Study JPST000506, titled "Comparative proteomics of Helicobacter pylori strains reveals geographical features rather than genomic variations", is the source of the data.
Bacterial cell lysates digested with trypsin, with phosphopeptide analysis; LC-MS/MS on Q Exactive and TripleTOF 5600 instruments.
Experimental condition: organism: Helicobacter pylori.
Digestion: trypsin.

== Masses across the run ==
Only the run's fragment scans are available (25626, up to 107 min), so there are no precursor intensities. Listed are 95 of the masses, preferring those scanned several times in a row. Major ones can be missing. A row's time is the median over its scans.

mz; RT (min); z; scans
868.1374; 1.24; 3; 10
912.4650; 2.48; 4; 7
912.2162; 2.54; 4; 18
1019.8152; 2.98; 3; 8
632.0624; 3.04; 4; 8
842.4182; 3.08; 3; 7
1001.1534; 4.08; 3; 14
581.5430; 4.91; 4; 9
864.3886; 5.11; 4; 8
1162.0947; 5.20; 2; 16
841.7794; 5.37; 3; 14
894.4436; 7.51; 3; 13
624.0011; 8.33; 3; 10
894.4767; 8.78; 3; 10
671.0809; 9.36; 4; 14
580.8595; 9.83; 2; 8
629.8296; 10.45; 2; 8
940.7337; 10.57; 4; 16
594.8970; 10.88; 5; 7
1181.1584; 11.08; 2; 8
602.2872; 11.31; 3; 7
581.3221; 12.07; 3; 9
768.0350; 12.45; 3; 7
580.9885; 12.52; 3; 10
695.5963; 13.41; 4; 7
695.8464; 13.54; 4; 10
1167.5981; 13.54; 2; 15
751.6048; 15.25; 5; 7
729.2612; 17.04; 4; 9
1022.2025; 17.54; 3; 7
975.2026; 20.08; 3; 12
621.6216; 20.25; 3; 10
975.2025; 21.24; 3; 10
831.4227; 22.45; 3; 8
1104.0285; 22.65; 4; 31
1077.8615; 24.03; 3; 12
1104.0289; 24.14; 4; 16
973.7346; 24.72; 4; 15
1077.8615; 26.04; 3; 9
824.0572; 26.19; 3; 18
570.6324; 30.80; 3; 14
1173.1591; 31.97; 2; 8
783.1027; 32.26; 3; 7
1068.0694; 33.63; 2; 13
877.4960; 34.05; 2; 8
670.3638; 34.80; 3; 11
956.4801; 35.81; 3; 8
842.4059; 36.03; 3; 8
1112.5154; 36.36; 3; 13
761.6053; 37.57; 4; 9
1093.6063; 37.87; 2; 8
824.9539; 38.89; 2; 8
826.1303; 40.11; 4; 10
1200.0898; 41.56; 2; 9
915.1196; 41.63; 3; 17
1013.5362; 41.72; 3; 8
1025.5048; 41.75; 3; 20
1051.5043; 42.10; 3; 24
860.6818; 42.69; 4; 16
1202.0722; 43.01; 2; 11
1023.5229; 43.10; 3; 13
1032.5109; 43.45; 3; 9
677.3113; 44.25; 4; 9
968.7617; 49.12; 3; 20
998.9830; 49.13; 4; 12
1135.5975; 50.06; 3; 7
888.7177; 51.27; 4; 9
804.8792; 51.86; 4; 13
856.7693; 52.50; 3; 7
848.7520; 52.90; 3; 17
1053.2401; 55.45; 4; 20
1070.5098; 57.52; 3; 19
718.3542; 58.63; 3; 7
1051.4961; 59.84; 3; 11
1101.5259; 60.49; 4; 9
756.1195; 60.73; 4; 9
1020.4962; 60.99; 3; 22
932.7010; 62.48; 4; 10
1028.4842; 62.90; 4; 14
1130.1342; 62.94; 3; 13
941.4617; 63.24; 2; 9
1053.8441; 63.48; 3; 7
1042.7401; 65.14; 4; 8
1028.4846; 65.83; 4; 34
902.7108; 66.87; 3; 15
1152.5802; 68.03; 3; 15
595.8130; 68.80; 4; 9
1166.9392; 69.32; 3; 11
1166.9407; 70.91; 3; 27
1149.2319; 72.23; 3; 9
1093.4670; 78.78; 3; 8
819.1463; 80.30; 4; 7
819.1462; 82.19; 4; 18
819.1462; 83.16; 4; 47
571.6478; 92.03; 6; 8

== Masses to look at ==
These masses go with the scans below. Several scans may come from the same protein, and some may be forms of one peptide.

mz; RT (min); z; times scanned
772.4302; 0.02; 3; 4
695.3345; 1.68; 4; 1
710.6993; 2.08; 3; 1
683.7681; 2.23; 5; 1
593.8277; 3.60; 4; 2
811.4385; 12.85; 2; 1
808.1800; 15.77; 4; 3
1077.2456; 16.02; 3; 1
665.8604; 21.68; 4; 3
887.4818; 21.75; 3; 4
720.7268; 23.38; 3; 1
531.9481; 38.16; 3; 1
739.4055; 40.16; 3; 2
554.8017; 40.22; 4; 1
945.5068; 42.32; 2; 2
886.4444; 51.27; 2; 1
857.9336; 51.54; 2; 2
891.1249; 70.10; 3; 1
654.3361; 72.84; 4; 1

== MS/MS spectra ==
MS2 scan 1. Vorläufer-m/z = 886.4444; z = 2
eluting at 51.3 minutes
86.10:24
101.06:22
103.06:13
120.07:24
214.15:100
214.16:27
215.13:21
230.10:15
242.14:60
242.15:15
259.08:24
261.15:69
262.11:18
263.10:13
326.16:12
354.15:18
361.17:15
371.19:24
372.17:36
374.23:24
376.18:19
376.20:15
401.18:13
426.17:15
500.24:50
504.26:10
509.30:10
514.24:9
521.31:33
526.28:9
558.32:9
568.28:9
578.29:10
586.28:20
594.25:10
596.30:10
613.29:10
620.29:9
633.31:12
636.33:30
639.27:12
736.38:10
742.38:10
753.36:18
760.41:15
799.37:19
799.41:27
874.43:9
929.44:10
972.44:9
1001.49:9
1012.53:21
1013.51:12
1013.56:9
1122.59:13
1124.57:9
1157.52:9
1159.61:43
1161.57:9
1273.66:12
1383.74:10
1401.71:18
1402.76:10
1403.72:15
Interpreted peaks: 86.10 = imm(L/I) | 242.15 = b2 | 371.19 = b3 | 500.24 = b4 | 521.31 = y4 | 636.33 = y5 | 742.38 = b6-H2O | 799.41 = y6 | 874.43 = b7 | 1401.71 = y11
Best hit: (+57.02)-ALEELFNVYDFLNK (0.75); other (0.25)

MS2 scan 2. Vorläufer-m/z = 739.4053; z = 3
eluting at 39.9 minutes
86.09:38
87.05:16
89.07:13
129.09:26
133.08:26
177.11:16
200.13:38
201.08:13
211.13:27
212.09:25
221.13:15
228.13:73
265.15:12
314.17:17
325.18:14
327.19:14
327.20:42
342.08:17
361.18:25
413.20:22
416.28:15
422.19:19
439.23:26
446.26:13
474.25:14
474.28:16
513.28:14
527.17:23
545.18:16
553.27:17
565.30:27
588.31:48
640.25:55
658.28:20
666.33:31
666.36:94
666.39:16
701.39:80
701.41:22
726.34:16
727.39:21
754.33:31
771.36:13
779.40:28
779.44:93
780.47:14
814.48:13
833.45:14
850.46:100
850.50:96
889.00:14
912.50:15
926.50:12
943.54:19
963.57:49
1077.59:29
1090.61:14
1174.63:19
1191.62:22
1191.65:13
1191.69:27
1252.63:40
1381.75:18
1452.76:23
Interpreted peaks: 86.09 = imm(L/I) | 327.20 = b3 | 474.28 = b4 | 588.31 = b5 | 666.36 = y5 | 701.39 = b6 | 779.44 = y6 | 833.45 = y7-NH3 | 850.46 = y7 | 912.50 = b8 | 963.57 = y8 | 1077.59 = y9 | 1174.63 = y10-NH3 | 1191.65 = y10
Best hit: (+57.02)-VAVFNLPNLNNLAITNYIR (0.35); (+57.02)-VAVFNLPNLNNLAITNYLR (0.35); other (0.30)

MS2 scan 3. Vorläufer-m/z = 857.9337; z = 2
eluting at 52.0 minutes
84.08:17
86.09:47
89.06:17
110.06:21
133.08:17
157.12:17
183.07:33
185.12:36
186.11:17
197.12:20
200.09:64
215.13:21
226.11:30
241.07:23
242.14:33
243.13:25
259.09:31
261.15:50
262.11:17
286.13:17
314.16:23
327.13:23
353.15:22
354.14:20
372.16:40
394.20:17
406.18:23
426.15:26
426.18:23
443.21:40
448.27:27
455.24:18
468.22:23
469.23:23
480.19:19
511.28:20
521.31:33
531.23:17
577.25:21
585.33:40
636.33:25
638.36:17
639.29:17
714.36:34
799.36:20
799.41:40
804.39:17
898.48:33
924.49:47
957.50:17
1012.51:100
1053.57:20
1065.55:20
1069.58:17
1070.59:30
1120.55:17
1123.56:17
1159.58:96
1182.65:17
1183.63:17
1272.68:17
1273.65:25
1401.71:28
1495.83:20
Interpreted peaks: 84.08 = imm(K-NH3) | 443.21 = b4 | 521.31 = y4 | 636.33 = y5 | 799.41 = y6 | 898.48 = y7 | 1012.51 = y8 | 1159.58 = y9 | 1272.68 = y10 | 1401.71 = y11
Best hit: ALEELFNVYDFLNK (0.99)

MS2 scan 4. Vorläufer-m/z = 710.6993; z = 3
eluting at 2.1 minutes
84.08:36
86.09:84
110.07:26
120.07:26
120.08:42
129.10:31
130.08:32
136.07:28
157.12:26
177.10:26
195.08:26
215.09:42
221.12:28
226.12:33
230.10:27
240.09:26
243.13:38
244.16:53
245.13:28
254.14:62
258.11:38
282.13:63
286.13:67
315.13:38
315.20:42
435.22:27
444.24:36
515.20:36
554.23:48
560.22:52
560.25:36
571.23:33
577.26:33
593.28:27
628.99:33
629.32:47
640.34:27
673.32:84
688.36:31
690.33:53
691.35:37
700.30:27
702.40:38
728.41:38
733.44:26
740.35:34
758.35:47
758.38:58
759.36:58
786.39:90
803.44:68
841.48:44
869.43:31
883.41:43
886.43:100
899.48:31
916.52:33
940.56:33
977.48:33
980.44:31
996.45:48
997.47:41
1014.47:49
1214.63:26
Interpreted peaks: 84.08 = imm(K-NH3) | 315.13 = int QGE | 315.20 = y3 | 444.24 = y4 | 577.26 = b4 | 673.32 = b5-NH3 | 740.35 = y7-H2O | 758.38 = y7 | 786.39 = b6-NH3 | 803.44 = b6 | 886.43 = y8 | 899.48 = b7-NH3 | 916.52 = b7 | 997.47 = y9-NH3 | 1014.47 = y9
Best hit: (+57.02)-QLYDLLLSIQQGEQEAPK (0.25); QLYD(+57.02)LLLSIQQGEQEAPK (0.10); other (0.65)

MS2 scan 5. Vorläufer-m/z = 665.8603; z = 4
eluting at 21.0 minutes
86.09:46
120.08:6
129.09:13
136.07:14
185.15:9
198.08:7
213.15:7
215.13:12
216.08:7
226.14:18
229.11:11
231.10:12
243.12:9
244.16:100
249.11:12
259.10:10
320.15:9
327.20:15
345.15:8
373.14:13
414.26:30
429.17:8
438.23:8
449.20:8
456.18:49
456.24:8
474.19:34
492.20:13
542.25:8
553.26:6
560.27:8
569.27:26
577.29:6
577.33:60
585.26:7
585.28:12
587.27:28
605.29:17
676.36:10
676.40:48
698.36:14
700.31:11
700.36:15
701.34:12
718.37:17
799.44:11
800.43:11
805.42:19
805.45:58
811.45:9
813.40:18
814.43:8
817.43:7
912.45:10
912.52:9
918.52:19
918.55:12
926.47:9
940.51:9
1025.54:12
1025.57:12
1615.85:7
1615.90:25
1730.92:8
Interpreted peaks: 414.26 = y4 | 449.20 = int EVYG | 456.24 = int PTKE | 474.19 = b4-H2O | 492.20 = b4 | 577.29 = a5 | 577.33 = y5 | 585.28 = int PTKEE | 587.27 = b5-H2O | 605.29 = b5 | 676.40 = y6 | 698.36 = int PTKEEI | 700.36 = b6-H2O | 701.34 = b6-NH3 | 718.37 = b6 | 799.44 = b7-H2O | 800.43 = b7-NH3 | 805.45 = y7 | 817.43 = b7 | 912.52 = b8-H2O | 918.52 = y8 | 1615.90 = y14 | 1730.92 = y15
Best hit: EFNTLLVIDPTKEEILEVYGLPK (0.98)

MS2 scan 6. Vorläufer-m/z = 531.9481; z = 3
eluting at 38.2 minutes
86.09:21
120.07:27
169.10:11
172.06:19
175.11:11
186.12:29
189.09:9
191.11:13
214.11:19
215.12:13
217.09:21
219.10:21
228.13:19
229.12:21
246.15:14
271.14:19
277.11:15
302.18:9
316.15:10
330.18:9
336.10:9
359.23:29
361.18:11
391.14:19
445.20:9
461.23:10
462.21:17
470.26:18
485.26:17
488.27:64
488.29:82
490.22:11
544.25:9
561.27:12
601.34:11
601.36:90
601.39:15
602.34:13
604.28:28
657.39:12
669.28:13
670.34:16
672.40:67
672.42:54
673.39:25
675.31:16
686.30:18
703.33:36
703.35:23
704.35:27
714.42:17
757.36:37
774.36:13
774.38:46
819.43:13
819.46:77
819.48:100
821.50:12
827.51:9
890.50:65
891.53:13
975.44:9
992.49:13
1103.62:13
Interpreted peaks: 470.26 = y4-H2O | 488.29 = y4 | 601.36 = y5 | 604.28 = b5 | 672.40 = y6 | 686.30 = b6-NH3 | 703.33 = b6 | 757.36 = b7-NH3 | 774.38 = b7 | 819.48 = y7 | 890.50 = y8 | 975.44 = b9-NH3 | 992.49 = b9 | 1103.62 = y10
Best hit: NVFENVAFALEIAR via the M+1 peak (0.90)

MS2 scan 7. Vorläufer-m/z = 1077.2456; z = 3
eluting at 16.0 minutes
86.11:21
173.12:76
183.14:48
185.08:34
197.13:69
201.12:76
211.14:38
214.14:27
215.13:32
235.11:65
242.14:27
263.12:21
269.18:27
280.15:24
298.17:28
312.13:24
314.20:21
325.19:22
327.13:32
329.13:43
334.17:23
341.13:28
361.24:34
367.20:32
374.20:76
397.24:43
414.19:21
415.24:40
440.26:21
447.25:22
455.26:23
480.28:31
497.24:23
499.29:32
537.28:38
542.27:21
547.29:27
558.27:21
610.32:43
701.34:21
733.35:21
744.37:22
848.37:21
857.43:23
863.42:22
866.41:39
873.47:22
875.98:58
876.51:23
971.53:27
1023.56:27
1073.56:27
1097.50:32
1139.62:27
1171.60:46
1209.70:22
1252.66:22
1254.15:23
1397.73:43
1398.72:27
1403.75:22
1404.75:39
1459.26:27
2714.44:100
Interpreted peaks: 314.20 = b3 | 397.24 = b4-H2O | 857.43 = b15++ | 875.98 = y16++ | 1252.66 = y22++ | 1403.75 = y13 | 2714.44 = y24
Best hit: SLITTPIYYVNDVPHIGHAYTTLIADTLK (0.60); other (0.40)

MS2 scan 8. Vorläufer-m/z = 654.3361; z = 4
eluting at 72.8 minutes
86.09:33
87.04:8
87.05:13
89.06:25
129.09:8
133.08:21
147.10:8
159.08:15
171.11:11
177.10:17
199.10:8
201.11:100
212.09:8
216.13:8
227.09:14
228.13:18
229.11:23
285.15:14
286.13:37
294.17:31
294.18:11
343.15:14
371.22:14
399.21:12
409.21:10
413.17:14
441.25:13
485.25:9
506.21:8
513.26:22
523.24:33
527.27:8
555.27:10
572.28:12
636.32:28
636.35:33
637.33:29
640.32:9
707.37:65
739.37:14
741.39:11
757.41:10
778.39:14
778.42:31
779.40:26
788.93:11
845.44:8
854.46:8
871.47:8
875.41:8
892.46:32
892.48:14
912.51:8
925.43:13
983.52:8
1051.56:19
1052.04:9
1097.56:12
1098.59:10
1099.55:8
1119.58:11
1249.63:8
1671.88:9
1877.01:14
Interpreted peaks: 86.09 = imm(L/I) | 294.18 = y2 | 409.21 = y3 | 513.26 = b5 | 523.24 = y4 | 636.32 = y5 | 707.37 = y6 | 739.37 = b7 | 741.39 = int PEWISK | 778.42 = y7 | 788.93 = y14++ | 875.41 = y8-NH3 | 892.46 = y8 | 925.43 = b8 | 1051.56 = y18++ | 1099.55 = y19-H2O++ | 1119.58 = y10 | 1671.88 = y15-H2O
Best hit: DLGINPEWISKIENLNAALNDFK (0.80); DLGINPEWISKVE(+14.02)NLNAALNDFK (0.05); other (0.15)

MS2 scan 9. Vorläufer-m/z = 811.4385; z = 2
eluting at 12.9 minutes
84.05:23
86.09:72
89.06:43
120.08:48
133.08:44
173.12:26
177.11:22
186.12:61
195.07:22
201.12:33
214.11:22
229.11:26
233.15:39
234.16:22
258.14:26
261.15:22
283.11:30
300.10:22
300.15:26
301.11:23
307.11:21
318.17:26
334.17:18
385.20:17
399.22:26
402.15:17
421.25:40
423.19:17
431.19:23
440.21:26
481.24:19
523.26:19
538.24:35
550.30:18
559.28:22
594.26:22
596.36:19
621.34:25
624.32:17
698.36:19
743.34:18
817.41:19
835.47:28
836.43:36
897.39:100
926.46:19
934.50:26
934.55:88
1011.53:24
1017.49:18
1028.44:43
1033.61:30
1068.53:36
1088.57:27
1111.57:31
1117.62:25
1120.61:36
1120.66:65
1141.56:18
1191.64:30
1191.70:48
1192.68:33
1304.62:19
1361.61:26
Interpreted peaks: 84.05 = imm(E-H2O) | 550.30 = y4 | 621.34 = y5 | 835.47 = y7 | 934.55 = y8 | 1033.61 = y9
Best hit: ETSLASVVTIAEVFR (0.90)

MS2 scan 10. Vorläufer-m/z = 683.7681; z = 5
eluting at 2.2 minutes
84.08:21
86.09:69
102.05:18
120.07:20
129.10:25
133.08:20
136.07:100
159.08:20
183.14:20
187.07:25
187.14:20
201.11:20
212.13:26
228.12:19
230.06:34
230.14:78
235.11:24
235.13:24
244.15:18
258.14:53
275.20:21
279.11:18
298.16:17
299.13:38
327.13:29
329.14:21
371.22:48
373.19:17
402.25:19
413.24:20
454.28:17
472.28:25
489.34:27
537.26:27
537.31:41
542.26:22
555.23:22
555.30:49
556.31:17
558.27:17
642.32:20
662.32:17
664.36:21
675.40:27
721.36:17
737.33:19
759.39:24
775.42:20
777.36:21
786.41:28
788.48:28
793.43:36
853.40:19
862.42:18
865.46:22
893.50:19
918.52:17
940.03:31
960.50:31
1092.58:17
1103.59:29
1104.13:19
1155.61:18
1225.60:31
Interpreted peaks: 371.22 = b3 | 472.28 = b4 | 489.34 = y4 | 675.40 = y6 | 788.48 = y7 | 940.03 = y17++
Best hit: (+57.02)-SLITTPIYYVNDVPHIGHAYTTLIADTLKK (0.35); other (0.65)

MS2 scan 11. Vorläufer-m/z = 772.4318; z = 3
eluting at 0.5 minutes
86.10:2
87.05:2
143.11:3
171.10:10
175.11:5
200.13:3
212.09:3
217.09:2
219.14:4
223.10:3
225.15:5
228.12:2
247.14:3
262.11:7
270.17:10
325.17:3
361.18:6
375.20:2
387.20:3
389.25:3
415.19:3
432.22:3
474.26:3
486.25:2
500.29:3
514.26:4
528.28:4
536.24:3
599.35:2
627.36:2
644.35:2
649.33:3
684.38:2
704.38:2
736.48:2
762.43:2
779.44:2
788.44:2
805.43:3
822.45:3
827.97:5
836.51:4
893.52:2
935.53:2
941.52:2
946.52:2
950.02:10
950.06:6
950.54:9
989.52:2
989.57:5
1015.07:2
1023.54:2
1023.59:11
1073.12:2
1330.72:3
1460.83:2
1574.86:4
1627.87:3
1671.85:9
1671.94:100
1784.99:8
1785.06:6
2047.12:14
Interpreted peaks: 86.10 = imm(L/I) | 270.17 = b3 | 514.26 = b5-NH3 | 627.36 = b6-NH3 | 704.38 = y5-NH3 | 779.44 = y13-NH3++ | 805.43 = y6-NH3 | 822.45 = y6 | 827.97 = y14-NH3++ | 935.53 = y7 | 941.52 = y16-NH3++ | 950.02 = y16++ | 950.54 = b9-H2O | 989.57 = y8-NH3 | 1015.07 = y17-NH3++ | 1023.59 = y17++ | 1073.12 = y18++ | 1330.72 = y11-NH3 | 1460.83 = y12 | 1574.86 = y13 | 1671.94 = y14 | 1784.99 = y15
Best hit: VAVFNLPNLNNLAITNYIRR (0.45); VAVFNLPNLNNLAITNYLRR (0.45)

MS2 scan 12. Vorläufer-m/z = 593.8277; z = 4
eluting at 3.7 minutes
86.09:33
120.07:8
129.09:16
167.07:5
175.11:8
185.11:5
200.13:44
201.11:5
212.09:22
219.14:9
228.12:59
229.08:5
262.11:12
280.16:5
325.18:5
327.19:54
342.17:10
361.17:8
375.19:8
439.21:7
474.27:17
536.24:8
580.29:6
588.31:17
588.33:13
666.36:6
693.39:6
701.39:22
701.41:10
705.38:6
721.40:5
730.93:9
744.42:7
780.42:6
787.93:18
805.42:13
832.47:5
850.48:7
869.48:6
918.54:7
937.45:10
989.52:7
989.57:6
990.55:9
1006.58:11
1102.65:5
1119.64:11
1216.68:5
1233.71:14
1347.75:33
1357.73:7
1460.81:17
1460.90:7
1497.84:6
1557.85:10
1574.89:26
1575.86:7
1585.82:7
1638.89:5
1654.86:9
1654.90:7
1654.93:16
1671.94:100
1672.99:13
Interpreted peaks: 86.09 = imm(L/I) | 474.27 = b4 | 588.31 = b5 | 666.36 = int PNLNNL | 701.39 = b6 | 721.40 = y5 | 730.93 = y12++ | 787.93 = y13++ | 805.42 = y6-NH3 | 989.57 = y8-NH3 | 1006.58 = y8 | 1102.65 = y9-NH3 | 1216.68 = y10-NH3 | 1233.71 = y10 | 1347.75 = y11 | 1460.81 = y12 | 1557.85 = y13-NH3 | 1574.89 = y13 | 1654.90 = y14-NH3 | 1671.94 = y14
Best hit: (+57.02)-VAVFNLPNLNNLAITNYIRR (0.20); (+57.02)-VAVFNLPNLNNLAITNYLRR (0.20); other (0.60)

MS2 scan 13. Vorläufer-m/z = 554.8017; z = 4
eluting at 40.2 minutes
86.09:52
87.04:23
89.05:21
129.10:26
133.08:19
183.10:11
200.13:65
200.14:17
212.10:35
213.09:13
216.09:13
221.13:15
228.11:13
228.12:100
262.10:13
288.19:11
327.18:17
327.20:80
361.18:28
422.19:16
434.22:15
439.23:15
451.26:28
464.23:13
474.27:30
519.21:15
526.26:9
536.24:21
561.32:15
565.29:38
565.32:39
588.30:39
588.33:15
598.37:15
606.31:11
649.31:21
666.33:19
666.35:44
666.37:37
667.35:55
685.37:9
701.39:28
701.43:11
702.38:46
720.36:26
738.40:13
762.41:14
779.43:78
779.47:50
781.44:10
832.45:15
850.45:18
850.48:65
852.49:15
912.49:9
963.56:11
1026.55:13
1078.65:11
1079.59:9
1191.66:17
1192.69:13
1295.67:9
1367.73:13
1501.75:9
Interpreted peaks: 200.14 = a2 | 361.18 = int VFN | 439.23 = int NLPN | 451.26 = y3 | 474.27 = b4 | 565.32 = y4 | 666.35 = y5 | 701.39 = b6 | 762.41 = y6-NH3 | 779.43 = y6 | 832.45 = y7-H2O | 850.48 = y7 | 912.49 = b8 | 963.56 = y8 | 1191.66 = y10
Best hit: (+57.02)-VAVFNLPNLNNLAITNYIR (0.35); (+57.02)-VAVFNLPNLNNLAITNYLR (0.35); other (0.30)

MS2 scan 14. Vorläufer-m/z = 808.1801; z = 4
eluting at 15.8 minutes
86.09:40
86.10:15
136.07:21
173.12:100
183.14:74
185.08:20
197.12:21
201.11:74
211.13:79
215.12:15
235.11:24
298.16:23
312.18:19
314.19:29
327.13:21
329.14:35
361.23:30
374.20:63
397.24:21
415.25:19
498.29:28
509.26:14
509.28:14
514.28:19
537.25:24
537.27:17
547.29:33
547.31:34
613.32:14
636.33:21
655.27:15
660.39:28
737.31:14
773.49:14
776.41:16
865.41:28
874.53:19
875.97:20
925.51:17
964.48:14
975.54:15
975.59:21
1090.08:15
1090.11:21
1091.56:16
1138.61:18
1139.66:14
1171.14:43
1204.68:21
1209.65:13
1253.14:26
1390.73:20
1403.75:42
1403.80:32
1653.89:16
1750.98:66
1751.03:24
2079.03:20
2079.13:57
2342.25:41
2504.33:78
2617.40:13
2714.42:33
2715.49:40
Interpreted peaks: 415.25 = b4 | 498.29 = b5-H2O | 537.27 = int PIYY | 547.31 = y5 | 613.32 = int PHIGHA | 660.39 = y6 | 773.49 = y7 | 874.53 = y8 | 875.97 = y16++ | 925.51 = y17++ | 975.59 = y9 | 1138.61 = y10 | 1209.65 = y11 | 1403.75 = y13 | 1653.89 = y15 | 1750.98 = y16 | 2079.13 = y19 | 2504.33 = y22 | 2617.40 = y23 | 2714.42 = y24
Best hit: SLITTPIYYVNDVPHIGHAYTTLIADTLK (0.99)

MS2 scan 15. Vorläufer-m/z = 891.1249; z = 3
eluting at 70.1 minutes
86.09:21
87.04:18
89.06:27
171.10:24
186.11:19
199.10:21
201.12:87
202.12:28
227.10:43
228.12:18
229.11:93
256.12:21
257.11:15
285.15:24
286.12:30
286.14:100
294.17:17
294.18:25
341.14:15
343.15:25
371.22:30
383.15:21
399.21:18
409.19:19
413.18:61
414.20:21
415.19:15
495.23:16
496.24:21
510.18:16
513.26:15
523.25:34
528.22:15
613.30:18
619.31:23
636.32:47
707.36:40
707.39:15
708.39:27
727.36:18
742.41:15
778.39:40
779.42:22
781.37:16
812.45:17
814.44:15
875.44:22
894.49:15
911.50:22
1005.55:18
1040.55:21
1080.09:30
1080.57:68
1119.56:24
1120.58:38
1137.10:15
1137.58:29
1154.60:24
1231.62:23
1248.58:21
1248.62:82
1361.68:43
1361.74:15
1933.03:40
Interpreted peaks: 86.09 = imm(L/I) | 285.15 = int GIN | 286.14 = b3 | 294.18 = y2 | 414.20 = int ALND | 496.24 = b5-NH3 | 513.26 = b5 | 523.25 = y4 | 613.30 = int PEWIS | 619.31 = y5-NH3 | 636.32 = y5 | 707.36 = y6 | 778.39 = y7 | 875.44 = y8-NH3 | 1005.55 = y9 | 1119.56 = y10 | 1137.10 = y19++ | 1231.62 = y11-NH3 | 1248.62 = y11 | 1361.68 = y12 | 1933.03 = y16
Best hit: DLGINPEWISK(+57.02)IENLNAALNDFK (0.20); DLGINPE(+57.02)WISKIENLNAALNDFK (0.15); other (0.65)

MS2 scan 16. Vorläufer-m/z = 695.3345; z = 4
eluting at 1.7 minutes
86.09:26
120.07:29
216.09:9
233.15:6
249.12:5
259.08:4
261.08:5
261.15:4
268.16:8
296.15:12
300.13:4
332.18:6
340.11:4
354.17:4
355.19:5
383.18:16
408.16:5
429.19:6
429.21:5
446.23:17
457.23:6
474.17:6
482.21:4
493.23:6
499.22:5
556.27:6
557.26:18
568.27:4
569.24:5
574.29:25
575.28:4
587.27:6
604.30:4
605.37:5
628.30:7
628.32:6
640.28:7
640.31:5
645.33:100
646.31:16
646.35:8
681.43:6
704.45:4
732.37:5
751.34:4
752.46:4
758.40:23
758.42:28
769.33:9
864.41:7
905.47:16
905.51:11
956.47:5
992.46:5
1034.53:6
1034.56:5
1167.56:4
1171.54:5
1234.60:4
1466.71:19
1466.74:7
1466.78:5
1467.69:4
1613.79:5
Interpreted peaks: 86.09 = imm(L/I) | 300.13 = int NNA | 355.19 = a4 | 383.18 = b4 | 408.16 = int FME | 429.21 = y4-NH3 | 446.23 = y4 | 493.23 = b5-H2O | 557.26 = y5-NH3 | 574.29 = y5 | 628.30 = y6-NH3 | 640.28 = b6 | 645.33 = y6 | 751.34 = b7-H2O | 758.42 = y7 | 769.33 = b7 | 864.41 = b8-H2O | 905.47 = y8 | 992.46 = b9-H2O | 1034.53 = y9 | 1234.60 = b11-H2O | 1466.71 = b13 | 1613.79 = b14
Best hit: (-17.03)-QALSQEEIQNKVDFMEFLAQNNAK (0.90)

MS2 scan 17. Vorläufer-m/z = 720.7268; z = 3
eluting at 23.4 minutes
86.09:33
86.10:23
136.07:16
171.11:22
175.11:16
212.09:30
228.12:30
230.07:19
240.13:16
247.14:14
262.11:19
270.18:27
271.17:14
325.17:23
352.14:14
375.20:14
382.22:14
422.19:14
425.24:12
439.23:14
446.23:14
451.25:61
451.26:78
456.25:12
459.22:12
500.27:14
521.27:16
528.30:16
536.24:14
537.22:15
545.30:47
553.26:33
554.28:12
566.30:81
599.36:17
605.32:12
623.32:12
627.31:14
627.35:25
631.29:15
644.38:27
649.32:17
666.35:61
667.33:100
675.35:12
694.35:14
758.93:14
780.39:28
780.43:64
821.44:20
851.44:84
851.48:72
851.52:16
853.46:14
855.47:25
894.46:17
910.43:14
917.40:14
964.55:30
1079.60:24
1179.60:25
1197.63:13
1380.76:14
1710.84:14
Interpreted peaks: 270.18 = b3 | 325.17 = y5-H2O++ | 451.26 = y3 | 566.30 = y4 | 627.35 = b6-NH3 | 644.38 = b6 | 649.32 = y5-H2O | 667.33 = y5 | 780.43 = y6 | 855.47 = b8 | 964.55 = y8 | 1179.60 = b11-NH3 | 1380.76 = b13
Best hit: VAVFNLPNLNNLAITN(+0.98)YIR (0.45); VAVFNLPNLNNLAITN(+0.98)YLR (0.45)

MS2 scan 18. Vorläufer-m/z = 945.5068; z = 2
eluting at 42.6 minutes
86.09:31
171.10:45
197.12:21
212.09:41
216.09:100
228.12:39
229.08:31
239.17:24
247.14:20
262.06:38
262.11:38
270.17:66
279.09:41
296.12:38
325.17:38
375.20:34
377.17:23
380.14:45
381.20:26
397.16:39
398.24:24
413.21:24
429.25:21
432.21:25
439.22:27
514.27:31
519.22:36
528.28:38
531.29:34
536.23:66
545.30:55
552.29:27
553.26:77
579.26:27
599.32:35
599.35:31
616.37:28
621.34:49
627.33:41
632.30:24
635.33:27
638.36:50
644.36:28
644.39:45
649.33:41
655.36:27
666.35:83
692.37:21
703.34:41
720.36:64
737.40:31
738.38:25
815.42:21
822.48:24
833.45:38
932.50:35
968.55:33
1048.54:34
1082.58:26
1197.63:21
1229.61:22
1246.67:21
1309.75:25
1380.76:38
Interpreted peaks: 380.14 = y3-NH3 | 514.27 = b5-NH3 | 531.29 = b5 | 644.39 = b6 | 968.55 = b9 | 1229.61 = y11-NH3 | 1246.67 = y11 | 1309.75 = b12 | 1380.76 = b13
Best hit: VAVFNLPNLNNLAITNY (0.70); other (0.30)

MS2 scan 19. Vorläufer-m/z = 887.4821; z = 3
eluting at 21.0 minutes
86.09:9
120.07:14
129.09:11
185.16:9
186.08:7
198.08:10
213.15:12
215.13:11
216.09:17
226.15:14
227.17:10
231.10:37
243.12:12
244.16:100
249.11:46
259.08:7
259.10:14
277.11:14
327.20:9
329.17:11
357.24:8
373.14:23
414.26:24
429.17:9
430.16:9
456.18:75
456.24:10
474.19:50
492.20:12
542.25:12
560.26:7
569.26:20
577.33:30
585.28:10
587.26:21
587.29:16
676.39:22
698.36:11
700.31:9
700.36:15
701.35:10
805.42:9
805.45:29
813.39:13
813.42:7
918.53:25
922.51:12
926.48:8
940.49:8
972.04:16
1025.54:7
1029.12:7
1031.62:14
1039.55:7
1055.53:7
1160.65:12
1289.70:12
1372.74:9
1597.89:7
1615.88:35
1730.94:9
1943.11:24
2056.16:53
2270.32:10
Same neutral mass as scan 5, in a different charge state and at about the same time. The peaks in common include that scan's b4, y5, y6, y7, y8, y14 and y15.
Interpreted peaks: 474.19 = b4-H2O | 492.20 = b4 | 577.33 = y5 | 587.29 = b5-H2O | 676.39 = y6 | 700.36 = b6-H2O | 701.35 = b6-NH3 | 805.45 = y7 | 918.53 = y8 | 922.51 = y16++ | 972.04 = y17++ | 1031.62 = y9 | 1160.65 = y10 | 1289.70 = y11 | 1597.89 = y14-H2O | 1615.88 = y14 | 1730.94 = y15 | 2056.16 = y18 | 2270.32 = y20
Best hit: EFNTLLVIDPTKEEILEVYGLPK (0.99)

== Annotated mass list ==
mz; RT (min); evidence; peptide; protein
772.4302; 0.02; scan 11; VAVFNLPNLNNLAITNYIRR (I or L uncertain); cagA
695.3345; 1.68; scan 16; (-17.03)-QALSQEEIQNKVDFMEFLAQNNAK; cagA
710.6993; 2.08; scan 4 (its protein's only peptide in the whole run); (+57.02)-QLYDLLLSIQQGEQEAPK (only a guess); Branched-chain-amino-acid aminotransferase (A0A496JA06), if the peptide is right (rests on one peptide)
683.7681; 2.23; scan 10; (+57.02)-SLITTPIYYVNDVPHIGHAYTTLIADTLKK (only a guess); a variant or close relative of metG, if the peptide is right
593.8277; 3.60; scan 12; (+57.02)-VAVFNLPNLNNLAITNYIRR (only a guess); cagA, if the peptide is right
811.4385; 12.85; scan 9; ETSLASVVTIAEVFR; Amino acid ABC transporter permease (A0AAW8XF69)
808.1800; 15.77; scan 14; SLITTPIYYVNDVPHIGHAYTTLIADTLK; a variant or close relative of metG
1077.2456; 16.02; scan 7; SLITTPIYYVNDVPHIGHAYTTLIADTLK (uncertain); a variant or close relative of metG, if the peptide is right
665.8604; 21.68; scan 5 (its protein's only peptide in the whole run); EFNTLLVIDPTKEEILEVYGLPK; Disulfide bond formation protein DsbB (A0ABD6QYF3) (rests on one peptide)
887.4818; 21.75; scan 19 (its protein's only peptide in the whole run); EFNTLLVIDPTKEEILEVYGLPK; Disulfide bond formation protein DsbB (A0ABD6QYF3) (rests on one peptide)
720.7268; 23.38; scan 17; VAVFNLPNLNNLAITN(+0.98)YIR (I or L uncertain); cagA
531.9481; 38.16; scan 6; NVFENVAFALEIAR via the M+1 peak; metN
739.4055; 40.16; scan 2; (+57.02)-VAVFNLPNLNNLAITNYIR (only a guess); cagA, if the peptide is right
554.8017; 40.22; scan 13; (+57.02)-VAVFNLPNLNNLAITNYIR (only a guess); cagA, if the peptide is right
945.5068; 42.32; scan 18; VAVFNLPNLNNLAITNY (uncertain); cagA, if the peptide is right
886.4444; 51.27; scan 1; (+57.02)-ALEELFNVYDFLNK (uncertain); metG, if the peptide is right
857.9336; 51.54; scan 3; ALEELFNVYDFLNK; metG
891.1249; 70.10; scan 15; DLGINPEWISK(+57.02)IENLNAALNDFK (only a guess); a variant or close relative of cagA, if the peptide is right
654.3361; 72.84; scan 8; DLGINPEWISKIENLNAALNDFK (uncertain); a variant or close relative of cagA, if the peptide is right

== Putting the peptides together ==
- Scans 3 and 14: 2 peptides of Methionine--tRNA ligase (metG, P56127) or of its close relatives. Scans 1, 7 and 10 may belong here too.
- Scans 11, 16 and 17: 3 peptides of Cytotoxin associated protein A (cagA, Q60FQ7). These scans cover residues 395-418 and 544-563 of its 1182 residues. Scans 2, 8, 12, 13, 15 and 18 may belong here too.